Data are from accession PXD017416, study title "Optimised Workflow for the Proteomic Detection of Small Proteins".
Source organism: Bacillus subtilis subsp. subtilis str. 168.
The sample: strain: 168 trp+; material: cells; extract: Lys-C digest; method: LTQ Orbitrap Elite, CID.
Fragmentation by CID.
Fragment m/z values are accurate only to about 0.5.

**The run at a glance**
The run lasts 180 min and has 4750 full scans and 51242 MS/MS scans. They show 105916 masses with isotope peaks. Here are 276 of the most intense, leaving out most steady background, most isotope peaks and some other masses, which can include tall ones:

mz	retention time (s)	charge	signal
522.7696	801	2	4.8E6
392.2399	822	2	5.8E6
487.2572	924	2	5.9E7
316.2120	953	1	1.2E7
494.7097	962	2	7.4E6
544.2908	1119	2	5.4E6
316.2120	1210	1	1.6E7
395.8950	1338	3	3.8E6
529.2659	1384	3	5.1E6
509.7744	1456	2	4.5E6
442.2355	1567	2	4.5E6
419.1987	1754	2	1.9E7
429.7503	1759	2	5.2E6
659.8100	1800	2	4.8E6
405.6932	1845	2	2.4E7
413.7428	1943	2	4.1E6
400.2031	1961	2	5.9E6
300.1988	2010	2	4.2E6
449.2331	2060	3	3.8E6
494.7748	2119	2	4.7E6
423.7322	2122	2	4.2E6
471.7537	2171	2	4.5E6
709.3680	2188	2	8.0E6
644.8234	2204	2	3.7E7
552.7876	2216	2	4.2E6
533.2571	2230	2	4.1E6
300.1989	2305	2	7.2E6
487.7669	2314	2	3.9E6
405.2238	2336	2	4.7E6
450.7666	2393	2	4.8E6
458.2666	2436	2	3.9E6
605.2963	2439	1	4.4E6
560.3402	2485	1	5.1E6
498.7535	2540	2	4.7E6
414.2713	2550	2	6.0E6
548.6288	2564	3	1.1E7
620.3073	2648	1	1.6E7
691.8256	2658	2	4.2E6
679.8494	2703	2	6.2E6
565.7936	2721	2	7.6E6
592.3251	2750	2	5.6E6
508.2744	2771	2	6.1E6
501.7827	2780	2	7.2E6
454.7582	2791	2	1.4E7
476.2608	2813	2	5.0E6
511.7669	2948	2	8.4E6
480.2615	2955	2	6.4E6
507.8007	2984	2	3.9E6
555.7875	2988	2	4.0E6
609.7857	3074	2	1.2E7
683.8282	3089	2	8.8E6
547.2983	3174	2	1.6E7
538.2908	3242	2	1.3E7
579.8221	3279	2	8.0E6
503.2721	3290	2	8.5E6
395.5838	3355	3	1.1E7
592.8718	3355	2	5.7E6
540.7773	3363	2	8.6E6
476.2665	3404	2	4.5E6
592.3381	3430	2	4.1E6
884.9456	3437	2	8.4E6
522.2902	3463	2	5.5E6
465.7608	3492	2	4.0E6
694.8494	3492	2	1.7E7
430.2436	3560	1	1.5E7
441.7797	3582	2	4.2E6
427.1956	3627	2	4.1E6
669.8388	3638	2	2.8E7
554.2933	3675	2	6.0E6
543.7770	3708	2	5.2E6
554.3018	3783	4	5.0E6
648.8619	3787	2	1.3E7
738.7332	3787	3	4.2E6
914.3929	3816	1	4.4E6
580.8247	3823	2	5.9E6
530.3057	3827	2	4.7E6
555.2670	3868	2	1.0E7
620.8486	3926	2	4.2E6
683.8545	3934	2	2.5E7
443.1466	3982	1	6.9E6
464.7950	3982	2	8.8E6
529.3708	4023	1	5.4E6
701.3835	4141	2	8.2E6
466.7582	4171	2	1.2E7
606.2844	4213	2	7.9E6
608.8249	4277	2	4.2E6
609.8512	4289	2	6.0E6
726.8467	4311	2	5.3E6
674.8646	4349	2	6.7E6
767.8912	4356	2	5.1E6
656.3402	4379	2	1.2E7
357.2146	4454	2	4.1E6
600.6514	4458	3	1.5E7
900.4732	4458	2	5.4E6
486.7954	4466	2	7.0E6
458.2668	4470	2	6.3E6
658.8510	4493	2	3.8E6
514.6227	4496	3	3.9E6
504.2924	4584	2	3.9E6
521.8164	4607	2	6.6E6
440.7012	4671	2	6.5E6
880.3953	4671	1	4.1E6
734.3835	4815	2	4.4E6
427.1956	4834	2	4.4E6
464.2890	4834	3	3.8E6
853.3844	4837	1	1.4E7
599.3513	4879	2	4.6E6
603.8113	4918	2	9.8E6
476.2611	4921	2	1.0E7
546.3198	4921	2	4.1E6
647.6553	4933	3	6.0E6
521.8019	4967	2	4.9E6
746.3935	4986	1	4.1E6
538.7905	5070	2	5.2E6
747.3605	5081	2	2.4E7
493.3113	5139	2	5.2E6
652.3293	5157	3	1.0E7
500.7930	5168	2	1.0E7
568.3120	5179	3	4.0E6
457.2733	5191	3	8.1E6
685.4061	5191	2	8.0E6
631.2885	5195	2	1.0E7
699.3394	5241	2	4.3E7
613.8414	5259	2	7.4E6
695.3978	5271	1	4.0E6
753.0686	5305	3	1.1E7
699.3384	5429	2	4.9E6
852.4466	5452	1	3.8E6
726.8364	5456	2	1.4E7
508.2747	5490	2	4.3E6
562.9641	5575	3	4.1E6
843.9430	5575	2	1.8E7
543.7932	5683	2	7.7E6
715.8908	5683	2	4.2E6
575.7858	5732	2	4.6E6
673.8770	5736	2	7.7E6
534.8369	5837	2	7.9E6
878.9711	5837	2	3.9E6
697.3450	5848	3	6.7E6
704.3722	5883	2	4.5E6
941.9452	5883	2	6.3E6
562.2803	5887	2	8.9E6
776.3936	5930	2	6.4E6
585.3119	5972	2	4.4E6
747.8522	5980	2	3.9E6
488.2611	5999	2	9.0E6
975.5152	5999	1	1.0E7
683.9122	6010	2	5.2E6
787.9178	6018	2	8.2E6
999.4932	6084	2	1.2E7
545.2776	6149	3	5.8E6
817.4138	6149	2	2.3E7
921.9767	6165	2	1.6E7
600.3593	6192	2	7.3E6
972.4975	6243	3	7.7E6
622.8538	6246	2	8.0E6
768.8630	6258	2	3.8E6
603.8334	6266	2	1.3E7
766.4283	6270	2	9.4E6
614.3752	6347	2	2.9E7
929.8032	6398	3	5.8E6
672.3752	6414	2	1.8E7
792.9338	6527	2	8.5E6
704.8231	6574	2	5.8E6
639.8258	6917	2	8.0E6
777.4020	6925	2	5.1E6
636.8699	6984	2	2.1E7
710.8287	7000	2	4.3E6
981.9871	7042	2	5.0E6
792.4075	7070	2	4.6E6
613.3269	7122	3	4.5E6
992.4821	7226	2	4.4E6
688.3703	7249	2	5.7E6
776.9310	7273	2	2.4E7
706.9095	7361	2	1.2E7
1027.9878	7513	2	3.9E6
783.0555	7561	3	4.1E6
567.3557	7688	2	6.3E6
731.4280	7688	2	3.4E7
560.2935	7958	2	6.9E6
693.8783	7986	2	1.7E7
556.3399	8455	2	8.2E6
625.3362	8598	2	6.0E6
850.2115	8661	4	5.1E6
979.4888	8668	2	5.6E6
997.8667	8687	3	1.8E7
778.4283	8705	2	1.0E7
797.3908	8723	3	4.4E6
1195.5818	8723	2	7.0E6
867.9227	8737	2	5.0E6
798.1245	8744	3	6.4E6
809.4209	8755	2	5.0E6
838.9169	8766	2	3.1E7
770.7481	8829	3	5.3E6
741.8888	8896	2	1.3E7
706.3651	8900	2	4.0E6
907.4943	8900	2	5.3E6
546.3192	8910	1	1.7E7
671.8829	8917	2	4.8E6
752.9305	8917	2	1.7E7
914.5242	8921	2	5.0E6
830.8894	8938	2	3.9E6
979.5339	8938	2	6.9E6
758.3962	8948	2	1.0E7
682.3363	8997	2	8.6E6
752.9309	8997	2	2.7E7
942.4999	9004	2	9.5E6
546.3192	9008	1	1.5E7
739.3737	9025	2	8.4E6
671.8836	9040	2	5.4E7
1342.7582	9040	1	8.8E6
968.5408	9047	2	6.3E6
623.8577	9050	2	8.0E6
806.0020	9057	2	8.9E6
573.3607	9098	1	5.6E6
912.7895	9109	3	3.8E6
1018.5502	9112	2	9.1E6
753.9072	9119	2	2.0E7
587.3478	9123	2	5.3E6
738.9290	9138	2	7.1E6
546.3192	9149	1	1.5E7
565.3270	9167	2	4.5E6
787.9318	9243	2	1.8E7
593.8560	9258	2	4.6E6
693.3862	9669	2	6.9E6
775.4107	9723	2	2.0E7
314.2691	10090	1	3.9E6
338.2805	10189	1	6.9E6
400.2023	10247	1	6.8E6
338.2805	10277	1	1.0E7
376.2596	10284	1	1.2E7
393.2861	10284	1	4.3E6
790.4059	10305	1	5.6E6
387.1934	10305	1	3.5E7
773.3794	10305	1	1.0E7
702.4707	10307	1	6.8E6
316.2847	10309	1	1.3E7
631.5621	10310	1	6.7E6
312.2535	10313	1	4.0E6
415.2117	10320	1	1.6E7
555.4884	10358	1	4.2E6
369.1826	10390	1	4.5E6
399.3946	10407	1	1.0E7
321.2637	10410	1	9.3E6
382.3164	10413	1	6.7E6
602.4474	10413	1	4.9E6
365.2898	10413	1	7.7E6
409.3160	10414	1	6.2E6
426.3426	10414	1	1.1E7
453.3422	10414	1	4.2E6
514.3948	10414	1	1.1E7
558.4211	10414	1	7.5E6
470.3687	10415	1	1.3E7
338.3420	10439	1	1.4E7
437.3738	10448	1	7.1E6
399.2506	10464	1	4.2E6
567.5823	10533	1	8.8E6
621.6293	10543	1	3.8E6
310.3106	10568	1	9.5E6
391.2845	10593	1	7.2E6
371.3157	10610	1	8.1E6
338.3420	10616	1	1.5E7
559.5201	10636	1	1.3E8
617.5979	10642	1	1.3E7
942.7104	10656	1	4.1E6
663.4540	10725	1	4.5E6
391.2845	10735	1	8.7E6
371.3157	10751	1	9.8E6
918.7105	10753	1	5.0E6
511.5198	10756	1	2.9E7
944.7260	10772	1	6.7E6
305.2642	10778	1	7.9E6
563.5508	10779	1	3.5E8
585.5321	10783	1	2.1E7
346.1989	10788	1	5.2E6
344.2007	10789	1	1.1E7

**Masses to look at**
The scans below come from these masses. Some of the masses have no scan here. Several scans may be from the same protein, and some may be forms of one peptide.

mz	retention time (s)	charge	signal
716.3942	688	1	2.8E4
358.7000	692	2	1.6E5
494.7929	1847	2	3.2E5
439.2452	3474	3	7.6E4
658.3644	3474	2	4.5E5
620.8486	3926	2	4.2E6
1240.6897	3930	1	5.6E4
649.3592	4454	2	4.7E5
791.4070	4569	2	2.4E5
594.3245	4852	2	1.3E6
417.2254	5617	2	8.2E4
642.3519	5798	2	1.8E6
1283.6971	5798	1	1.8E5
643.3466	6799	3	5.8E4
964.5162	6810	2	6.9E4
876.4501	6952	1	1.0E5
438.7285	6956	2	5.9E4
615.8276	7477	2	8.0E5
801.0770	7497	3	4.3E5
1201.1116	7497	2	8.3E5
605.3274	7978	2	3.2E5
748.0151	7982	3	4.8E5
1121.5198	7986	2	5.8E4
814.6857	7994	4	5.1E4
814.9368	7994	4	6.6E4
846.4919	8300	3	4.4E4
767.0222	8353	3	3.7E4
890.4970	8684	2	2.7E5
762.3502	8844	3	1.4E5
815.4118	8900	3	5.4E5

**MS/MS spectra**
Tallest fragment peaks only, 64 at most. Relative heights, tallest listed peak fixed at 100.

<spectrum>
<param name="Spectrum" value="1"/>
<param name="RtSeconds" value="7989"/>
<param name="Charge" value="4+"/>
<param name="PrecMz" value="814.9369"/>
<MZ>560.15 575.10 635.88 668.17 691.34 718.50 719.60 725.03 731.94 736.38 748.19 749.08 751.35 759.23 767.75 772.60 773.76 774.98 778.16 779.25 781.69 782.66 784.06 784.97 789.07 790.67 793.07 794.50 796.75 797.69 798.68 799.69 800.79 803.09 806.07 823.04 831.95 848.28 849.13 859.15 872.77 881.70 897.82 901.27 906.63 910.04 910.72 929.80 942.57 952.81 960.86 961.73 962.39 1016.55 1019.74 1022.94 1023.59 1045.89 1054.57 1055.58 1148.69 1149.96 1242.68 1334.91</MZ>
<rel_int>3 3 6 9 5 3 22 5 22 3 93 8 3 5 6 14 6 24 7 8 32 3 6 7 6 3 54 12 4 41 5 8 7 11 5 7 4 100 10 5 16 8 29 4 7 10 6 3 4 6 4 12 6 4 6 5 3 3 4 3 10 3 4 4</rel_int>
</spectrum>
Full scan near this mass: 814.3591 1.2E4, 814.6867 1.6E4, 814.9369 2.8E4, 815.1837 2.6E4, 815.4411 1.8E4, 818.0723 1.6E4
Ranking:
1. LGAGLDHLELEGEQVTVGGGYSVVRLATSLSK selected as M+1: 90%
Fragment annotation: 748.19 -> y15^2; 797.69 -> y16^2; 848.28 -> y17^2; 897.82 -> y18^2; 961.73 -> y19^2; 1054.57 -> y21^2; 1148.69 -> b11; 668.17 -> b13^2; 731.94 -> b14^2; 781.69 -> b15^2; 831.95 -> b16^2; 910.04 -> b18^2; 772.60 -> b15-18^2; 719.60 -> y7 or y14^2

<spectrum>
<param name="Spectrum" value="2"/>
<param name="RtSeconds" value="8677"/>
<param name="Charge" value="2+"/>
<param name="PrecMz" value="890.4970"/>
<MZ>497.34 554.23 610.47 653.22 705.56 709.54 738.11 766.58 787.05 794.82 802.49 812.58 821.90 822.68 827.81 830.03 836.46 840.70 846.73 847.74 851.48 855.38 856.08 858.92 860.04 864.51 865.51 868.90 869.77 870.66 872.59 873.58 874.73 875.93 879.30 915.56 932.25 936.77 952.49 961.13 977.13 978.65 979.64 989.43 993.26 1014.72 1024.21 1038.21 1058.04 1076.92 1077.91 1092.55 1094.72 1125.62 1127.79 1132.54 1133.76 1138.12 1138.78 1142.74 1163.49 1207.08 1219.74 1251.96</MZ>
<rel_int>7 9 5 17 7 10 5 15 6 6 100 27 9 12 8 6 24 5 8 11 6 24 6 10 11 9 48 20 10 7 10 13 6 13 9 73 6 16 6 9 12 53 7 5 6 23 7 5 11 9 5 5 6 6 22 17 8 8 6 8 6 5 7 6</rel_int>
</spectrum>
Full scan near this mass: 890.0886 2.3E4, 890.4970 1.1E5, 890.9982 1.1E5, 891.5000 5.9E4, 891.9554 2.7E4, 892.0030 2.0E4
Ranking:
1. [+43.0058]-IGGPADVLVIPSSVDAVK: 40%
Fragment annotation: 705.56 -> y7; 802.49 -> y8; 915.56 -> y9; 1014.72 -> y10; 1127.79 -> y11; 812.58 -> y17^2; 554.23 -> b6; 766.58 -> b8; 865.51 -> b9; 978.65 -> b10; 979.64 -> b10 iso1

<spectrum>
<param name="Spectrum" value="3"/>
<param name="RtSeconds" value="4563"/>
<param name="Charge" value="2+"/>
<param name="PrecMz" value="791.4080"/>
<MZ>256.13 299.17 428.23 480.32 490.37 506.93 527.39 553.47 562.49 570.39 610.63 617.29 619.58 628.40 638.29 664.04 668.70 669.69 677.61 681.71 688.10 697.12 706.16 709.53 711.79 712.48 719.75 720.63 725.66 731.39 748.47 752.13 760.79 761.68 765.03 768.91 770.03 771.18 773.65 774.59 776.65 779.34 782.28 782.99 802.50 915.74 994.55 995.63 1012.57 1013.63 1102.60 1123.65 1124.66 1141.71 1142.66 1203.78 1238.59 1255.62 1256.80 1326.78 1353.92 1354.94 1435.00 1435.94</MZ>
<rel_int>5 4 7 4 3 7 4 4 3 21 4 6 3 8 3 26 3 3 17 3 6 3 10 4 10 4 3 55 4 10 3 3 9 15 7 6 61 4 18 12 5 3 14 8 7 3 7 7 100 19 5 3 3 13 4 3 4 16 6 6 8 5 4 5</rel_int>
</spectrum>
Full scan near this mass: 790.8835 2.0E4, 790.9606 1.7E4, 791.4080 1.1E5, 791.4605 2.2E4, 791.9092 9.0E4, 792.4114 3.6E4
Ranking:
1. [+43.0058]-VLANEPLANHTTMK: 85%
Fragment annotation: 480.32 -> y4; 617.29 -> y5; 731.39 -> y6; 802.50 -> y7; 1012.57 -> y9; 506.93 -> y9^2; 1141.71 -> y10; 1255.62 -> y11; 628.40 -> y11^2; 1326.78 -> y12; 664.04 -> y12^2; 720.63 -> y13^2; 256.13 -> b2; 570.39 -> b5; 1102.60 -> b10; 1203.78 -> b11; 994.55 -> y9-18; 995.63 -> y9-17; 1123.65 -> y10-18; 1238.59 -> y11-17; 553.47 -> b5-17; 782.28 -> precursor-18^2; 1013.63 -> y9 iso1; 1142.66 -> y10 iso1; 1256.80 -> y11 iso1

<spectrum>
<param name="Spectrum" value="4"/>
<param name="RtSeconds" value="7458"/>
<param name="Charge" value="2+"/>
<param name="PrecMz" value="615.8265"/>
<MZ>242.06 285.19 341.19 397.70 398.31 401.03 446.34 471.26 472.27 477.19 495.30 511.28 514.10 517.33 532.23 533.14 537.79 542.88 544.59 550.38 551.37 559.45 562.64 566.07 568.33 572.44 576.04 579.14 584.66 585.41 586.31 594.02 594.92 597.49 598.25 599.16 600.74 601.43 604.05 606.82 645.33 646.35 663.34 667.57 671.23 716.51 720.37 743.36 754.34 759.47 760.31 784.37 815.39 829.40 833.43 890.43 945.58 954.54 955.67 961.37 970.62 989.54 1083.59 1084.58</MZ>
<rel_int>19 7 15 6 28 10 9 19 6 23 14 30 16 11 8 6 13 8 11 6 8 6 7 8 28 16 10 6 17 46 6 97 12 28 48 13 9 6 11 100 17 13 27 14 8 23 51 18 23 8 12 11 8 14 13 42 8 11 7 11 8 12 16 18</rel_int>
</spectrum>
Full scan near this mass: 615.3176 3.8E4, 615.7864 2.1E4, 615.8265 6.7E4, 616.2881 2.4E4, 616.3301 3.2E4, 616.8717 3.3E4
Ranking:
1. [+43.0058]-VVVGLGWDTNK: 90%
Fragment annotation: 477.19 -> y4; 663.34 -> y5; 720.37 -> y6; 833.43 -> y7; 890.43 -> y8; 989.54 -> y9; 495.30 -> y9^2; 242.06 -> b2; 341.19 -> b3; 398.31 -> b4; 511.28 -> b5; 568.33 -> b6; 754.34 -> b7; 970.62 -> b9; 1084.58 -> b10; 645.33 -> y5-18; 815.39 -> y7-18; 550.38 -> b6-18; 606.82 -> precursor-18^2

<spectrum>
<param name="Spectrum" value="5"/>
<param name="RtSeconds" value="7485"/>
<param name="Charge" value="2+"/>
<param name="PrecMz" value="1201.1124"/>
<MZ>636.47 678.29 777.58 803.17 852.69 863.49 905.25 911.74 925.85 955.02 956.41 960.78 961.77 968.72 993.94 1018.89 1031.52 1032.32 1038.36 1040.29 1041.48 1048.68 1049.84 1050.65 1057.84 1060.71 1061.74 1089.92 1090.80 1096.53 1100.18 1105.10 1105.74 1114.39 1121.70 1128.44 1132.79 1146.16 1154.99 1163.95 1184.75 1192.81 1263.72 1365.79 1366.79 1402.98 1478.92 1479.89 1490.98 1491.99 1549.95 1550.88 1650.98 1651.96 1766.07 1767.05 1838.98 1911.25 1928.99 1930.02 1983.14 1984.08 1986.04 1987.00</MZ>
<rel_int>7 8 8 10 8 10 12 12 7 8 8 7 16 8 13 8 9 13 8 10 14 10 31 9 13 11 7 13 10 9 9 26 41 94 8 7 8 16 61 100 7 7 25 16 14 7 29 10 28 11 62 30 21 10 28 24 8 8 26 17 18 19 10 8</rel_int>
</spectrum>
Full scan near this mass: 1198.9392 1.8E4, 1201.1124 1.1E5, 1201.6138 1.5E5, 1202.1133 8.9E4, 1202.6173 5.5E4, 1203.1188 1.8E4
Ranking:
1. FSAIGSGYQGGLARIATDYGLQVG: 99%
Fragment annotation: 636.47 -> y6; 852.69 -> y8; 1263.72 -> y12; 1490.98 -> y15; 1838.98 -> y18; 1983.14 -> y20; 1048.68 -> y21^2; 968.72 -> b10; 1365.79 -> b14; 1478.92 -> b15; 1549.95 -> b16; 1650.98 -> b17; 1766.07 -> b18; 1928.99 -> b19; 1986.04 -> b20; 1114.39 -> b22^2; 1163.95 -> b23^2; 1121.70 -> b12-17; 1911.25 -> b19-18; 1366.79 -> b14 iso1; 1479.89 -> b15 iso1; 1491.99 -> y15 iso1; 1550.88 -> b16 iso1; 1651.96 -> b17 iso1; 1767.05 -> b18 iso1; 1930.02 -> b19 iso1; 1984.08 -> y20 iso1; 1987.00 -> b20 iso1

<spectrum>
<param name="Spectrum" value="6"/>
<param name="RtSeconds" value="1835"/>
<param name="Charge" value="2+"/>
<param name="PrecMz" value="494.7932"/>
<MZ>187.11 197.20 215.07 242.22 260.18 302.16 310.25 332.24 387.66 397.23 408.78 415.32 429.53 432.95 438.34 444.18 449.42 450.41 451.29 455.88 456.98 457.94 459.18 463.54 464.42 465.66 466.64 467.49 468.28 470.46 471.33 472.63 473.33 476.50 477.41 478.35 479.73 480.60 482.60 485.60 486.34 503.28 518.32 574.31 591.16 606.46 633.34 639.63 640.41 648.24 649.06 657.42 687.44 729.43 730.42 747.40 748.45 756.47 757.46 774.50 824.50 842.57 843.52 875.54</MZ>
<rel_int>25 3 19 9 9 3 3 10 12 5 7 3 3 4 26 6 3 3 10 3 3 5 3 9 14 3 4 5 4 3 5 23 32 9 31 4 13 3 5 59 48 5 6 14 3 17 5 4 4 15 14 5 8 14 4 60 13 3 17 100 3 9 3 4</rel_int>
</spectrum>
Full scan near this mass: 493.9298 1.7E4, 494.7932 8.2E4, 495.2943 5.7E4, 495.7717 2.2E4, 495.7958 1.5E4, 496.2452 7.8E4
Ranking:
1. TISLAK[+43.0058]GQK: 90%
Fragment annotation: 332.24 -> y3; 503.28 -> y4; 574.31 -> y5; 687.44 -> y6; 774.50 -> y7; 215.07 -> b2; 302.16 -> b3; 415.32 -> b4; 657.42 -> b6; 842.57 -> b8; 756.47 -> y7-18; 757.46 -> y7-17; 197.20 -> b2-18; 397.23 -> b4-18; 824.50 -> b8-18; 187.11 -> a2; 485.60 -> precursor-18^2; 843.52 -> b8 iso1

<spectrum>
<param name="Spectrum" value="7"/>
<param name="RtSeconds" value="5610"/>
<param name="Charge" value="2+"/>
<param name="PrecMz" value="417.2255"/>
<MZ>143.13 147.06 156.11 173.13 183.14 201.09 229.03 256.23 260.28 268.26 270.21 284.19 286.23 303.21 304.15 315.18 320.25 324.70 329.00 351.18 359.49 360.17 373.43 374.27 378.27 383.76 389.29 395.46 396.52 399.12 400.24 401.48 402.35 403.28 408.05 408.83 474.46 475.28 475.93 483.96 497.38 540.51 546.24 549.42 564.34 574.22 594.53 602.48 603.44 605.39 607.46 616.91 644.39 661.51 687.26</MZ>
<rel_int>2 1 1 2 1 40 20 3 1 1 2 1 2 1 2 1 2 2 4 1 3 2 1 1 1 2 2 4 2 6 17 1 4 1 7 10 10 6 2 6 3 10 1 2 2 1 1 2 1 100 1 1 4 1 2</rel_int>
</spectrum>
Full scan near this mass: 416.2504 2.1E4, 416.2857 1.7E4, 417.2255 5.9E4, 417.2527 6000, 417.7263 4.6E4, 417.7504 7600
Ranking:
1. DIMDVIK: 98%
Fragment annotation: 359.49 -> y3; 474.46 -> y4; 605.39 -> y5; 229.03 -> b2; 687.26 -> b6; 201.09 -> a2

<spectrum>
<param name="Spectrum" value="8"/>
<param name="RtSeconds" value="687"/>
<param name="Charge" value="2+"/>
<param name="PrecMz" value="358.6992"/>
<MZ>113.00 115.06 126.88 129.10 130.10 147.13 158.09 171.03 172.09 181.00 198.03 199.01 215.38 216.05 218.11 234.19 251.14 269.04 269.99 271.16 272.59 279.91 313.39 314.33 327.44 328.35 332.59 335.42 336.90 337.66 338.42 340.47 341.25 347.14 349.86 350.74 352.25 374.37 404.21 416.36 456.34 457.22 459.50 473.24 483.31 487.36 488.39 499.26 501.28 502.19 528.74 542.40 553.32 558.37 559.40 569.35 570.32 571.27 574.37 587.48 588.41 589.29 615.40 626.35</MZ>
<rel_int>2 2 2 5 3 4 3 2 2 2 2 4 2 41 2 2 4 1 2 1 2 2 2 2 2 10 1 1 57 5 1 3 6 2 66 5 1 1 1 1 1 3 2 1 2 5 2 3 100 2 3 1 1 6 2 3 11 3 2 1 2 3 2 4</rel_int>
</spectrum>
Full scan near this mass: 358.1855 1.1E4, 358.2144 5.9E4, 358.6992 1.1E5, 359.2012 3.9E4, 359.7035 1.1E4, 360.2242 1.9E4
Ranking:
1. TNPGLSK: 98%
Fragment annotation: 147.13 -> y1; 501.28 -> y5; 216.05 -> b2; 570.32 -> b6; 129.10 -> y1-18; 199.01 -> b2-17; 349.86 -> precursor-18^2; 502.19 -> y5 iso1; 571.27 -> b6 iso1

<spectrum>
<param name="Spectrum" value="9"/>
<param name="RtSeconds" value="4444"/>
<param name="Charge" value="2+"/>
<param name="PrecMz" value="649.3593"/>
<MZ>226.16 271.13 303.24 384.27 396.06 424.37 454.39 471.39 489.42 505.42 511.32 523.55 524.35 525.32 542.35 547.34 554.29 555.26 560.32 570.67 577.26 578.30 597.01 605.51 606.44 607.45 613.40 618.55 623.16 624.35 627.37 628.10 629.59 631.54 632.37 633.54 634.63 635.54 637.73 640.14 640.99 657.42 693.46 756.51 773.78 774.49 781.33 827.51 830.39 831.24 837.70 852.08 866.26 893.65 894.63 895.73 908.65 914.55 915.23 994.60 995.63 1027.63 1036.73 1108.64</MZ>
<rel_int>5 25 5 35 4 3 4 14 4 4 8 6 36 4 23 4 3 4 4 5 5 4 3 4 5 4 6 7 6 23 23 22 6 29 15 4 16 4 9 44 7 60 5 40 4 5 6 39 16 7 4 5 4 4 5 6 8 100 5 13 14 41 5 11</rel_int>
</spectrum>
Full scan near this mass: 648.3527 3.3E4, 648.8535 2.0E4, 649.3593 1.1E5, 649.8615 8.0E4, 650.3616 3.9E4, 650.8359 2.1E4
Ranking:
1. [+57.0215]-VNLSAVPANIDK: 60%
Fragment annotation: 489.42 -> y4; 560.32 -> y5; 657.42 -> y6; 756.51 -> y7; 827.51 -> y8; 914.55 -> y9; 1027.63 -> y10; 271.13 -> b2; 384.27 -> b3; 471.39 -> b4; 542.35 -> b5; 1036.73 -> b10; 454.39 -> b4-17; 524.35 -> b5-18; 624.35 -> b6-17; 613.40 -> a6; 640.14 -> precursor-18^2

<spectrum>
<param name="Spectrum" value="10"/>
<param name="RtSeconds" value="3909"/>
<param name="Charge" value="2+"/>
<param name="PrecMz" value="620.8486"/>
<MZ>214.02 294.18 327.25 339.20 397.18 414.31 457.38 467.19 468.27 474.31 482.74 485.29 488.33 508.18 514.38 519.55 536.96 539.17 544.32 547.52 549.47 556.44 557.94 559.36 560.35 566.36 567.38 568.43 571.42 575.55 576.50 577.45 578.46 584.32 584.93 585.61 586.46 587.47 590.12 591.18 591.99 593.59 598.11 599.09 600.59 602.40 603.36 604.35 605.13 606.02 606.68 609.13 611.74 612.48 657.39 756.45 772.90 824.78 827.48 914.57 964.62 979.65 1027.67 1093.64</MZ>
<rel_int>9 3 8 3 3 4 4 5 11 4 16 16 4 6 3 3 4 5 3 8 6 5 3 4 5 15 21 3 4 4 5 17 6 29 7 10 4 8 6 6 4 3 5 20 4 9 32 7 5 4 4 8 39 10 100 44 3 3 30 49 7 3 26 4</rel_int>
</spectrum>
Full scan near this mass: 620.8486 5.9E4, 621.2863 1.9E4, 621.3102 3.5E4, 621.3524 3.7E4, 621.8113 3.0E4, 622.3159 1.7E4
Ranking:
1. VNLSAVPANIDK: 99%
Fragment annotation: 560.35 -> y5; 657.39 -> y6; 756.45 -> y7; 827.48 -> y8; 914.57 -> y9; 1027.67 -> y10; 514.38 -> y10^2; 571.42 -> y11^2; 214.02 -> b2; 327.25 -> b3; 414.31 -> b4; 485.29 -> b5; 584.32 -> b6; 979.65 -> b10; 397.18 -> b4-17; 467.19 -> b5-18; 468.27 -> b5-17; 566.36 -> b6-18; 567.38 -> b6-17; 457.38 -> a5; 611.74 -> precursor-18^2; 568.43 -> b6-17 iso1

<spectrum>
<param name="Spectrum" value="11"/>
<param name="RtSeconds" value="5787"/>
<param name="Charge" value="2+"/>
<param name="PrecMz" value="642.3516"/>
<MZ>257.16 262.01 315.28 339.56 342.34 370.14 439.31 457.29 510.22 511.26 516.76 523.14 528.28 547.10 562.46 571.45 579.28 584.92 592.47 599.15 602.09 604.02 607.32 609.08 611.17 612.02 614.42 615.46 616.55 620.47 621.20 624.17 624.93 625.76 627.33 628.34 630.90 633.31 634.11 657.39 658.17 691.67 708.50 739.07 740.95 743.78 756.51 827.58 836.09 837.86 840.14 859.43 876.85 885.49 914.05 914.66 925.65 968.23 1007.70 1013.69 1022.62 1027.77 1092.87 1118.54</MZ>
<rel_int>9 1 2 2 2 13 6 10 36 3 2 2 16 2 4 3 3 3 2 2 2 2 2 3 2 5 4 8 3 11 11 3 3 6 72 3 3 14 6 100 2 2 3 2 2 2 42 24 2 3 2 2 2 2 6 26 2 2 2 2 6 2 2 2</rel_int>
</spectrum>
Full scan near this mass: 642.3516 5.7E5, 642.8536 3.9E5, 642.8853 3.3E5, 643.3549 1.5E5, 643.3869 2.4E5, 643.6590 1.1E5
Relative to scan 10, this peptide measures about 43.01 Da heavier. Shared peaks include scan 10's y6, y7, y8, y9 and y11^2. Shifted by that mass: scan 10's b2 to 257.16, b3 to 370.14, b4 to 457.29, b5 to 528.28, b6 to 627.33.
Ranking:
1. [+43.0058]-VNLSAVPANIDK: 90%
Fragment annotation: 657.39 -> y6; 756.51 -> y7; 827.58 -> y8; 914.66 -> y9; 571.45 -> y11^2; 257.16 -> b2; 370.14 -> b3; 457.29 -> b4; 528.28 -> b5; 627.33 -> b6; 1022.62 -> b10; 439.31 -> b4-18; 510.22 -> b5-18; 342.34 -> a3; 633.31 -> precursor-18^2; 628.34 -> b6 iso1

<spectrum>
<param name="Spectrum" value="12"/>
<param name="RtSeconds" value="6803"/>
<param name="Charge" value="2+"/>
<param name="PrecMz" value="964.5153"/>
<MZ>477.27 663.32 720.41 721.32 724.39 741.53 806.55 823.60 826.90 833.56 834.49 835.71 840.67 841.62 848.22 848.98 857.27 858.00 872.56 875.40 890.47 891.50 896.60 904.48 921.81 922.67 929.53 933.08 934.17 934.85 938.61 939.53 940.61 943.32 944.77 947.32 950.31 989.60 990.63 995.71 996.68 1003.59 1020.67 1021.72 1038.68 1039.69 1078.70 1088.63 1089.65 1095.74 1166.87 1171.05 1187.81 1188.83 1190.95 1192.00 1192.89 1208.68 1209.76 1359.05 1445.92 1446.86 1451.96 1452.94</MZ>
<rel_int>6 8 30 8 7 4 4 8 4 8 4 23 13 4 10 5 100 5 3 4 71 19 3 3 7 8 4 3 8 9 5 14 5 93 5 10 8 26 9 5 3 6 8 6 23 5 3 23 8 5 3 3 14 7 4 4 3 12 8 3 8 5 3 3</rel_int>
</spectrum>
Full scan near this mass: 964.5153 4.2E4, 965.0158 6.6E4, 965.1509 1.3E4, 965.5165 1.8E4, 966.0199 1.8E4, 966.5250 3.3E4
Relative to scan 4, this peptide measures about 697.38 Da heavier. Recurring here: that scan's y4, y5, y6, y7, y8 and y9. Moved by the same mass: scan 4's b2 to 939.53 (b9 here), b3 to 1038.68 (b10 here), b4 to 1095.74 (b11 here), b5 to 1208.68 (b12 here), b7 to 1451.96 (b14 here).
Ranking:
1. TNPGLSK[+43.0058]VVVGLGWDTNK: 90%
Fragment annotation: 477.27 -> y4; 663.32 -> y5; 720.41 -> y6; 833.56 -> y7; 890.47 -> y8; 989.60 -> y9; 1088.63 -> y10; 1187.81 -> y11; 1445.92 -> y13; 857.27 -> y16^2; 741.53 -> b7; 840.67 -> b8; 939.53 -> b9; 1038.68 -> b10; 1095.74 -> b11; 1208.68 -> b12; 1451.96 -> b14; 872.56 -> y8-18; 848.22 -> y16-18^2; 724.39 -> b7-17; 823.60 -> b8-17; 1020.67 -> b10-18; 1078.70 -> b11-17; 721.32 -> y6 iso1; 834.49 -> y7 iso1; 841.62 -> b8 iso1; 891.50 -> y8 iso1; 940.61 -> b9 iso1; 990.63 -> y9 iso1; 1039.69 -> b10 iso1; 1089.65 -> y10 iso1; 1188.83 -> y11 iso1; 1209.76 -> b12 iso1; 1446.86 -> y13 iso1; 1452.94 -> b14 iso1

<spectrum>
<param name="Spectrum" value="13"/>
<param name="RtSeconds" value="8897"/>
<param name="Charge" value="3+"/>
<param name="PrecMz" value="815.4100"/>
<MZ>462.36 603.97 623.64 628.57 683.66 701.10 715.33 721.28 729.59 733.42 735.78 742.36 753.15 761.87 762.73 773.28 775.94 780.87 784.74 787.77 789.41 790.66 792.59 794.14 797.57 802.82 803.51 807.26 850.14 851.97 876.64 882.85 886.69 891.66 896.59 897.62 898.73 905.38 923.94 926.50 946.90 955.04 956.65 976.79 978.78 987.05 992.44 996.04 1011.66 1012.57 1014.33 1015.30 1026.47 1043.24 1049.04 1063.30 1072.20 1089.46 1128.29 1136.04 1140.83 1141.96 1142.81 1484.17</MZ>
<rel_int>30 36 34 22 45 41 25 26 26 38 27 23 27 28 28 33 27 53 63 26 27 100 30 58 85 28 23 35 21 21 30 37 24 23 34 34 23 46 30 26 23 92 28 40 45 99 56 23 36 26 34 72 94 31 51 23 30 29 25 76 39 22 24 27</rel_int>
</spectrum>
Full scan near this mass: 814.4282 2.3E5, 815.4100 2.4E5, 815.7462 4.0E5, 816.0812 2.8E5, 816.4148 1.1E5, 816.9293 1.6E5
Ranking:
1. [+43.0058]-FSAIGSGYQGGLARIATDYGLQVG: 35%
Fragment annotation: 891.66 -> y17^2; 992.44 -> y20^2; 1049.04 -> y21^2; 462.36 -> b4; 761.87 -> b15^2; 1015.30 -> b20^2; 1136.04 -> b22^2; 926.50 -> a9

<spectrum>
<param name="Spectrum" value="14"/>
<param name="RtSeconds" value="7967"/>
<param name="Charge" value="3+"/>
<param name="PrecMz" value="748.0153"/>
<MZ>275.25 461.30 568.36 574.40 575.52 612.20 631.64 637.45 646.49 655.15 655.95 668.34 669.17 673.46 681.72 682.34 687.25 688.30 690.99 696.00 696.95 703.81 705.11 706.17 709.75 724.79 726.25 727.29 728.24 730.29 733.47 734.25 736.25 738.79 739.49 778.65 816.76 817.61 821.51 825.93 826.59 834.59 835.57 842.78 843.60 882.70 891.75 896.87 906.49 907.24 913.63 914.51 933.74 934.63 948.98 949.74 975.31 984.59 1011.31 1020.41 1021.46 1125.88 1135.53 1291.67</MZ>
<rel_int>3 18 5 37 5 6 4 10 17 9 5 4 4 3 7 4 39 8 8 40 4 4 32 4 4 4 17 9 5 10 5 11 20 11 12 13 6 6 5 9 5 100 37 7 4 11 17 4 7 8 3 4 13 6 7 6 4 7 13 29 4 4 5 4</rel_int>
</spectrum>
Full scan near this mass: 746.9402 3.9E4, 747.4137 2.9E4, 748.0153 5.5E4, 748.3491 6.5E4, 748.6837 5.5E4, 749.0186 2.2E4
Ranking:
1. YDGGHDFDLDSSVFLLDAAGK: 99%
Fragment annotation: 275.25 -> y3; 461.30 -> y5; 574.40 -> y6; 687.25 -> y7; 834.59 -> y8; 933.74 -> y9; 668.34 -> y13^2; 726.25 -> y14^2; 907.24 -> b8; 1135.53 -> b10; 568.36 -> b10^2; 655.15 -> b12^2; 705.11 -> b13^2; 778.65 -> b14^2; 891.75 -> b16^2; 948.98 -> b17^2; 984.59 -> b18^2; 646.49 -> b12-18^2; 696.00 -> b13-18^2; 825.93 -> b15-18^2; 882.70 -> b16-18^2; 1011.31 -> b19-18^2; 1020.41 -> b9 or b19^2; 575.52 -> y6 iso1; 688.30 -> y7 iso1; 835.57 -> y8 iso1; 934.63 -> y9 iso1

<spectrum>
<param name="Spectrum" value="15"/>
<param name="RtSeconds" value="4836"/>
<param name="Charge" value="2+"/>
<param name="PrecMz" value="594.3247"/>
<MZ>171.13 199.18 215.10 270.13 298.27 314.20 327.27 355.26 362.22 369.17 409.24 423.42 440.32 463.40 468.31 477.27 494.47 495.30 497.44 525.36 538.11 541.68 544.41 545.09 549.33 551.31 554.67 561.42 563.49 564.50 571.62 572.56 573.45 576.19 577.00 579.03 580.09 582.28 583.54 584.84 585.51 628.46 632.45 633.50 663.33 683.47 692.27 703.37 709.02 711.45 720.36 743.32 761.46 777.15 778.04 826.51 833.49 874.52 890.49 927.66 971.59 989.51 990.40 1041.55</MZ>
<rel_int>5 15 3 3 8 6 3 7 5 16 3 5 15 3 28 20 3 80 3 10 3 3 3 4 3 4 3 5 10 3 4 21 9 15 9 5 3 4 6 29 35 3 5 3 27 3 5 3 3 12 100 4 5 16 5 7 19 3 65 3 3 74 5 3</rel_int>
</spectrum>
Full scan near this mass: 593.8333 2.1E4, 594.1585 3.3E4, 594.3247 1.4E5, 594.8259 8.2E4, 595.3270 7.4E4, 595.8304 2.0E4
Compared with scan 4, the neutral mass is about 43.00 Da lighter. The peaks in common include scan 4's y4, y5, y6, y7, y8, y9 and y9^2. Moved by the same mass: that scan's b2 to 199.18, b3 to 298.27, b4 to 355.26, b5 to 468.31, b6 to 525.36.
Ranking:
1. VVVGLGWDTNK: 99%
Fragment annotation: 362.22 -> y3; 477.27 -> y4; 663.33 -> y5; 720.36 -> y6; 833.49 -> y7; 890.49 -> y8; 989.51 -> y9; 495.30 -> y9^2; 199.18 -> b2; 298.27 -> b3; 355.26 -> b4; 468.31 -> b5; 525.36 -> b6; 711.45 -> b7; 826.51 -> b8; 927.66 -> b9; 1041.55 -> b10; 703.37 -> y6-17; 971.59 -> y9-18; 171.13 -> a2; 327.27 -> a4; 440.32 -> a5; 683.47 -> a7; 585.51 -> precursor-18^2; 990.40 -> y9 iso1

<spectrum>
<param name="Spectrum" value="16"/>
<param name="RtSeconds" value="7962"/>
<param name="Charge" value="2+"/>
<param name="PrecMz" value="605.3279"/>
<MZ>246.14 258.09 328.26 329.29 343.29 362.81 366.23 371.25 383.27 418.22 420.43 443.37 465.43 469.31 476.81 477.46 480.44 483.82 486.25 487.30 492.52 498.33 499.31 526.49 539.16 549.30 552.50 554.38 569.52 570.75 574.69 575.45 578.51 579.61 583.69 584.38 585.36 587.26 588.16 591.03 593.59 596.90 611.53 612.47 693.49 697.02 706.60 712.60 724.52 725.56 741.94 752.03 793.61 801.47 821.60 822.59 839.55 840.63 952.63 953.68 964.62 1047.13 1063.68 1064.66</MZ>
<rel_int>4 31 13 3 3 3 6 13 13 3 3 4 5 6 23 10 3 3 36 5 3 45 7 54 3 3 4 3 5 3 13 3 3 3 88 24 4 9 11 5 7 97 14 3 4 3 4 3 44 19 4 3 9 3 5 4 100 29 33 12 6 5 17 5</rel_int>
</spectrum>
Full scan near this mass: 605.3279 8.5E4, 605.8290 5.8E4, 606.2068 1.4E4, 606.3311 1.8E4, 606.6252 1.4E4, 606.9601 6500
Ranking:
1. [+43.0058]-DVLDLIDHVK: 85%
Fragment annotation: 246.14 -> y2; 383.27 -> y3; 498.33 -> y4; 611.53 -> y5; 724.52 -> y6; 362.81 -> y6^2; 839.55 -> y7; 420.43 -> y7^2; 952.63 -> y8; 476.81 -> y8^2; 526.49 -> y9^2; 258.09 -> b2; 371.25 -> b3; 486.25 -> b4; 712.60 -> b6; 964.62 -> b8; 1063.68 -> b9; 366.23 -> y3-17; 821.60 -> y7-18; 343.29 -> a3; 487.30 -> b4 iso1; 499.31 -> y4 iso1; 612.47 -> y5 iso1; 725.56 -> y6 iso1; 840.63 -> y7 iso1; 953.68 -> y8 iso1; 1064.66 -> b9 iso1

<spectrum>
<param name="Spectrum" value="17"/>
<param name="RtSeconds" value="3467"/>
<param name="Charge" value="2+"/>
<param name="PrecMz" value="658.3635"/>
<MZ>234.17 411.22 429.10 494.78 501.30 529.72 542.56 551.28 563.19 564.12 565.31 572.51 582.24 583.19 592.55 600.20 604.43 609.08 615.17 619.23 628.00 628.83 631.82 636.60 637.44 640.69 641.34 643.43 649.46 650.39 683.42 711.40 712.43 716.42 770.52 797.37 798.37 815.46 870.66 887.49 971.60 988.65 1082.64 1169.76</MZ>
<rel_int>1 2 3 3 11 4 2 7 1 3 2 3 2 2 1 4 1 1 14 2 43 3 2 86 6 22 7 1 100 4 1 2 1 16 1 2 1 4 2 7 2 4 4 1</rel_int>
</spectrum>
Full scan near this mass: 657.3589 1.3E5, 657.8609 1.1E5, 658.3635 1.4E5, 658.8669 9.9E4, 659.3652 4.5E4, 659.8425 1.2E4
Ranking:
1. VDLTK[+43.0058]TNPGLSK: 90%
Fragment annotation: 234.17 -> y2; 501.30 -> y5; 615.17 -> y6; 716.42 -> y7; 887.49 -> y8; 988.65 -> y9; 494.78 -> y9^2; 551.28 -> y10^2; 429.10 -> b4; 600.20 -> b5; 815.46 -> b7; 1082.64 -> b10; 971.60 -> y9-17; 582.24 -> b5-18; 572.51 -> a5; 649.46 -> precursor-18^2

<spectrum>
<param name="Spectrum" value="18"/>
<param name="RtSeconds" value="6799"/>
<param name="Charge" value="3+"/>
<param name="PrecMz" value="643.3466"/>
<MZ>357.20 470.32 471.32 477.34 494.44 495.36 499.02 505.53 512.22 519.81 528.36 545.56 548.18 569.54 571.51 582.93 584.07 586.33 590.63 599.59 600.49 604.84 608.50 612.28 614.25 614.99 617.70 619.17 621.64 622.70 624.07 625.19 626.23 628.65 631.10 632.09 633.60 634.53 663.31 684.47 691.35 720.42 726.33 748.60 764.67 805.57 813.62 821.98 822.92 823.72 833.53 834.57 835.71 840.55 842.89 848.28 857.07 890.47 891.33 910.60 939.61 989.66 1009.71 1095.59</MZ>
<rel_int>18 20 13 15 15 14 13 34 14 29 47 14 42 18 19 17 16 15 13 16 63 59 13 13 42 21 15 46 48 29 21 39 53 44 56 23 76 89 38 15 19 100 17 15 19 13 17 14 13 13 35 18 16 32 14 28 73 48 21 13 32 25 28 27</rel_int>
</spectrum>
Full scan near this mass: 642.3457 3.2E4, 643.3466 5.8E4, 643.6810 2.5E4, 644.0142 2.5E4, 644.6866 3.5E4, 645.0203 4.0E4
The same neutral mass as scan 12, in a different charge state and at about the same time. Recurring here: scan 12's b11, y4, y5, y6, y7, y8, y9 and y16^2.
Ranking:
1. TNPGLSK[+43.0058]VVVGLGWDTNK: 50%
2. [+43.0058]-TNPGLSKVVVGLGWDTNK: 25%
The site of the modification is ambiguous.
Fragment annotation for the leading candidate: 477.34 -> y4; 663.31 -> y5; 720.42 -> y6; 833.53 -> y7; 890.47 -> y8; 989.66 -> y9; 857.07 -> y16^2; 840.55 -> b8; 939.61 -> b9; 470.32 -> b9^2; 519.81 -> b10^2; 1095.59 -> b11; 604.84 -> b12^2; 633.60 -> b13^2; 891.33 -> y8 iso1

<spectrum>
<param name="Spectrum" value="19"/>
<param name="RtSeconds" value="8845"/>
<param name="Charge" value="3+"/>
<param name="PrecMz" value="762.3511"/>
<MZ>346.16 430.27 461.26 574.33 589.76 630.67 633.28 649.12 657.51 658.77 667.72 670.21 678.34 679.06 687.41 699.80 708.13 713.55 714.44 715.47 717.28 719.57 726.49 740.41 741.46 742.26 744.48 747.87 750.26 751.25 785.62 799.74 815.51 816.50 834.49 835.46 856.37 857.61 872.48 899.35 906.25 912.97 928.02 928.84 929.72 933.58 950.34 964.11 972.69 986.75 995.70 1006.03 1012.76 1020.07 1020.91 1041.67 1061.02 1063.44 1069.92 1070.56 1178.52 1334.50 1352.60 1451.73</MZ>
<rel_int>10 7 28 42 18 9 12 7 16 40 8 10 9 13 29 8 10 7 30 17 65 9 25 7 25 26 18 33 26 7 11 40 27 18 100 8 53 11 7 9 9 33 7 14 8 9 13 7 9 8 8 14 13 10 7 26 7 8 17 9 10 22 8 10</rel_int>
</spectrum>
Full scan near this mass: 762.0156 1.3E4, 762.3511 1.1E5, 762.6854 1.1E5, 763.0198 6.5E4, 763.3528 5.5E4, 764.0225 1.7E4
Relative to scan 14, the neutral mass is about 43.01 Da heavier. The peaks in common include scan 14's y5, y6, y7, y8 and y9. Moved by the same mass, divided by the ion's charge: that scan's b8 to 950.34, b10 to 1178.52, b10^2 to 589.76, b16^2 to 912.97, b18^2 to 1006.03.
Ranking:
1. [+43.0058]-YDGGHDFDLDSSVFLLDAAGK: 55%
Fragment annotation: 346.16 -> y4; 461.26 -> y5; 574.33 -> y6; 687.41 -> y7; 834.49 -> y8; 933.58 -> y9; 950.34 -> b8; 1063.44 -> b9; 1178.52 -> b10; 589.76 -> b10^2; 633.28 -> b11^2; 1352.60 -> b12; 1451.73 -> b13; 856.37 -> b15^2; 912.97 -> b16^2; 1006.03 -> b18^2; 1041.67 -> b19^2; 1069.92 -> b20^2; 670.21 -> b6-18; 1334.50 -> b12-18; 1061.02 -> b20-18^2; 799.74 -> y15^2 or b14^2

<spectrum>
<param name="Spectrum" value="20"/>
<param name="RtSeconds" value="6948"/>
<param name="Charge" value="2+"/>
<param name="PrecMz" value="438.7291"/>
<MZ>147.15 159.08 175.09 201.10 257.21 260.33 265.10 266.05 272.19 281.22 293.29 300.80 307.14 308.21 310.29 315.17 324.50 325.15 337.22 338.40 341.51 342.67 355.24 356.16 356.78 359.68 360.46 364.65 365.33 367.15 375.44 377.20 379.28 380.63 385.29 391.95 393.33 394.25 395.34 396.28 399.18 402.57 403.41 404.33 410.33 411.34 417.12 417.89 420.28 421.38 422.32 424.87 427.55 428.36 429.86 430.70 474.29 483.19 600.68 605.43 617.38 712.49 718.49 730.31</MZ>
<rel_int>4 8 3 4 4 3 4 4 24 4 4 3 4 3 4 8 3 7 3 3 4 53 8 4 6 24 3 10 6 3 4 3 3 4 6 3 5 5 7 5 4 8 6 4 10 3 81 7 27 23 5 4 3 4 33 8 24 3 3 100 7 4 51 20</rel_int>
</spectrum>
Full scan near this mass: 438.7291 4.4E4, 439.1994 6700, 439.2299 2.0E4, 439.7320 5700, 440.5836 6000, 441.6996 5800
Compared with scan 7, this peptide measures about 43.01 Da heavier. Shared peaks include scan 7's y4 and y5. Shifted by that mass: scan 7's b2 to 272.19, b6 to 730.31.
Ranking:
1. [+43.0058]-DIMDVIK: 85%
Fragment annotation: 147.15 -> y1; 260.33 -> y2; 474.29 -> y4; 605.43 -> y5; 718.49 -> y6; 359.68 -> y6^2; 159.08 -> b1; 272.19 -> b2; 617.38 -> b5; 730.31 -> b6; 385.29 -> b3-18; 712.49 -> b6-18; 429.86 -> precursor-18^2

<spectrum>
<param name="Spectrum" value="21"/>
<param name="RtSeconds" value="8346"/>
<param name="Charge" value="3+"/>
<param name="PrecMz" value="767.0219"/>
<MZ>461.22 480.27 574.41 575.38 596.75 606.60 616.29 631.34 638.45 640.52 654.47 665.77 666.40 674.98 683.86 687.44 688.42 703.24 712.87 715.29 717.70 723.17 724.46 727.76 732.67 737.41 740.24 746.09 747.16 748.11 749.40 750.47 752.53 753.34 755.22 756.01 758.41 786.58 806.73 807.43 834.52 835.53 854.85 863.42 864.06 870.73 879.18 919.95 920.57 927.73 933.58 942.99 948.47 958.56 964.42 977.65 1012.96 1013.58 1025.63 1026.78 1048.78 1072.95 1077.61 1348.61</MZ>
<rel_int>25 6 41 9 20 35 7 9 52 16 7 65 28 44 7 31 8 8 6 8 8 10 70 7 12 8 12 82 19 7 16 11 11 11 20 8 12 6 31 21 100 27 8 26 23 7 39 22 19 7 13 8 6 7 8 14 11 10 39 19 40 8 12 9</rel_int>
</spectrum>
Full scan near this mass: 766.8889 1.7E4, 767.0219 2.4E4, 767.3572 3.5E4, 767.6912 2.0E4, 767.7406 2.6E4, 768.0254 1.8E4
Ranking:
1. [+57.0215]-YDGGHDFDLDSSVFLLDAAGK: 45%
2. YDGGH[+57.0215]DFDLDSSVFLLDAAGK: 10%
The site of the modification is ambiguous.
Fragment annotation for the leading candidate: 461.22 -> y5; 574.41 -> y6; 687.44 -> y7; 834.52 -> y8; 933.58 -> y9; 964.42 -> b8; 596.75 -> b10^2; 640.52 -> b11^2; 683.86 -> b12^2; 806.73 -> b14^2; 863.42 -> b15^2; 919.95 -> b16^2; 977.65 -> b17^2; 1012.96 -> b18^2; 1048.78 -> b19^2; 631.34 -> b11-18^2; 1348.61 -> b12-18; 674.98 -> b12-18^2; 724.46 -> b13-18^2; 575.38 -> y6 iso1; 688.42 -> y7 iso1; 835.53 -> y8 iso1

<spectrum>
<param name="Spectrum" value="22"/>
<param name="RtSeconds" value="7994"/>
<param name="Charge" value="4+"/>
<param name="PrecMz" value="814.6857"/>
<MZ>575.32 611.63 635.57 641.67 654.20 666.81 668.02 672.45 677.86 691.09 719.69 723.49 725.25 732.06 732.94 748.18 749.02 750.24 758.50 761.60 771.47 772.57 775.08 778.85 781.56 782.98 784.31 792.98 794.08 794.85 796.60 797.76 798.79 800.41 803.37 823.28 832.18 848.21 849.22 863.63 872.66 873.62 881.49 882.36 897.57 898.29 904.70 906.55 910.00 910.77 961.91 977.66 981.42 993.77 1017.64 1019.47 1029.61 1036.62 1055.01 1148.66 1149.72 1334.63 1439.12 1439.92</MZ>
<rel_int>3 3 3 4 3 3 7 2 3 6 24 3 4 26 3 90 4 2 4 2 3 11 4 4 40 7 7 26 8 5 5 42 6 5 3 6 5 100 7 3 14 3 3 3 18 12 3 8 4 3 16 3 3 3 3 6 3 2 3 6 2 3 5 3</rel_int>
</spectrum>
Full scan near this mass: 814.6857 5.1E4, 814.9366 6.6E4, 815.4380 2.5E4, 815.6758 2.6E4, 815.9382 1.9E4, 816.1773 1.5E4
Ranking:
1. LGAGLDHLELEGEQVTVGGGYSVVRLATSLSK: 90%
Fragment annotation: 748.18 -> y15^2; 797.76 -> y16^2; 848.21 -> y17^2; 897.57 -> y18^2; 961.91 -> y19^2; 906.55 -> b9; 1019.47 -> b10; 1148.66 -> b11; 1334.63 -> b13; 732.06 -> b14^2; 781.56 -> b15^2; 881.49 -> b17^2; 910.00 -> b18^2; 772.57 -> b15-18^2; 872.66 -> b17-18^2; 719.69 -> y14^2 or y7; 1149.72 -> b11 iso1

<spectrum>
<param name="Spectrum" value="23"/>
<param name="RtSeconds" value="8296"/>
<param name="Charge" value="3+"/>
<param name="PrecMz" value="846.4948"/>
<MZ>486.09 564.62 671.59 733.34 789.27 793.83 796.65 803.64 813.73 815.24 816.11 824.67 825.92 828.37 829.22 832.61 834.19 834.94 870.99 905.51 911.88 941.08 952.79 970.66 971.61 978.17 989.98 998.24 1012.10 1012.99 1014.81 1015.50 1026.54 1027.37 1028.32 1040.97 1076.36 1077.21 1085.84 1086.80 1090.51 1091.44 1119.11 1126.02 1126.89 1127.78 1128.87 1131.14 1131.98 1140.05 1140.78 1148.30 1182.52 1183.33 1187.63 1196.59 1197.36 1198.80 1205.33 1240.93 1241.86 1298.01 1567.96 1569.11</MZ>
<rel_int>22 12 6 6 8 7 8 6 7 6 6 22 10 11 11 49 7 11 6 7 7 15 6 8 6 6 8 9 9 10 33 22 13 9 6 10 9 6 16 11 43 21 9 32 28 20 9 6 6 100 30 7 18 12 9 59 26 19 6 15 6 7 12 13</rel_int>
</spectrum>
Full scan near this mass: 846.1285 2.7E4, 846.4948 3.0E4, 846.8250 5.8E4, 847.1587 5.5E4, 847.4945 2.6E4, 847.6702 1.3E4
Ranking: none found

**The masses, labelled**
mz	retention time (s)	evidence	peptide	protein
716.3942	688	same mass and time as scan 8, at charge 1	TNPGLSK	yceD
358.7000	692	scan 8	TNPGLSK	yceD
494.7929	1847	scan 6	TISLAK[+43.0058]GQK	yceD
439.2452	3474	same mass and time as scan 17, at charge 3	VDLTK[+43.0058]TNPGLSK	yceD
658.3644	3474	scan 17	VDLTK[+43.0058]TNPGLSK	yceD
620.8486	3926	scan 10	VNLSAVPANIDK	yceD
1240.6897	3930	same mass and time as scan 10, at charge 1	VNLSAVPANIDK	yceD
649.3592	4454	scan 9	[+57.0215]-VNLSAVPANIDK (uncertain)	yceD, if the peptide is right
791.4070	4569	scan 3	[+43.0058]-VLANEPLANHTTMK	murB
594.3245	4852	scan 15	VVVGLGWDTNK	yceD
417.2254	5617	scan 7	DIMDVIK	murB
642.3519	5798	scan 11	[+43.0058]-VNLSAVPANIDK	yceD
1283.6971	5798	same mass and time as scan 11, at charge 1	[+43.0058]-VNLSAVPANIDK	yceD
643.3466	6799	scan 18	TNPGLSK[+43.0058]VVVGLGWDTNK (uncertain)	yceD, if the peptide is right
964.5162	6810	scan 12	TNPGLSK[+43.0058]VVVGLGWDTNK	yceD
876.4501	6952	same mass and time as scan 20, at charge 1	[+43.0058]-DIMDVIK	murB
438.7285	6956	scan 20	[+43.0058]-DIMDVIK	murB
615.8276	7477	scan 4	[+43.0058]-VVVGLGWDTNK	yceD
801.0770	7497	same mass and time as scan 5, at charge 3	FSAIGSGYQGGLARIATDYGLQVG	yceD
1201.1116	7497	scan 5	FSAIGSGYQGGLARIATDYGLQVG	yceD
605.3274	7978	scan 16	[+43.0058]-DVLDLIDHVK	murB
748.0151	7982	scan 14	YDGGHDFDLDSSVFLLDAAGK	yceD
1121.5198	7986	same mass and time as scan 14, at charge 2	YDGGHDFDLDSSVFLLDAAGK	yceD
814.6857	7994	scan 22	LGAGLDHLELEGEQVTVGGGYSVVRLATSLSK	murB
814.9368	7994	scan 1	LGAGLDHLELEGEQVTVGGGYSVVRLATSLSK selected as M+1	murB
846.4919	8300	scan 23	unknown	-
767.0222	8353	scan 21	[+57.0215]-YDGGHDFDLDSSVFLLDAAGK (only a guess)	yceD, if the peptide is right
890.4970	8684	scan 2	[+43.0058]-IGGPADVLVIPSSVDAVK (only a guess)	murB, if the peptide is right
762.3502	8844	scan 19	[+43.0058]-YDGGHDFDLDSSVFLLDAAGK (uncertain)	yceD, if the peptide is right
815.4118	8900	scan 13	[+43.0058]-FSAIGSGYQGGLARIATDYGLQVG (only a guess)	yceD, if the peptide is right

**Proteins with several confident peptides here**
- Scans 1, 3, 7, 16, 20 and 22: 4 peptides of UDP-N-acetylenolpyruvoylglucosamine reductase (murB, P18579). These scans cover residues 16-29, 48-54, 83-114 and 272-281 of its 303 residues. Scan 2 may belong here too.
- Scans 4, 5, 6, 8, 10, 11, 12, 14, 15 and 17: 8 peptides of General stress protein 16U (yceD, P80875). These scans cover residues 2-54, 94-105 and 170-193 of its 193 residues. Scans 9, 13, 18, 19 and 21 may belong here too.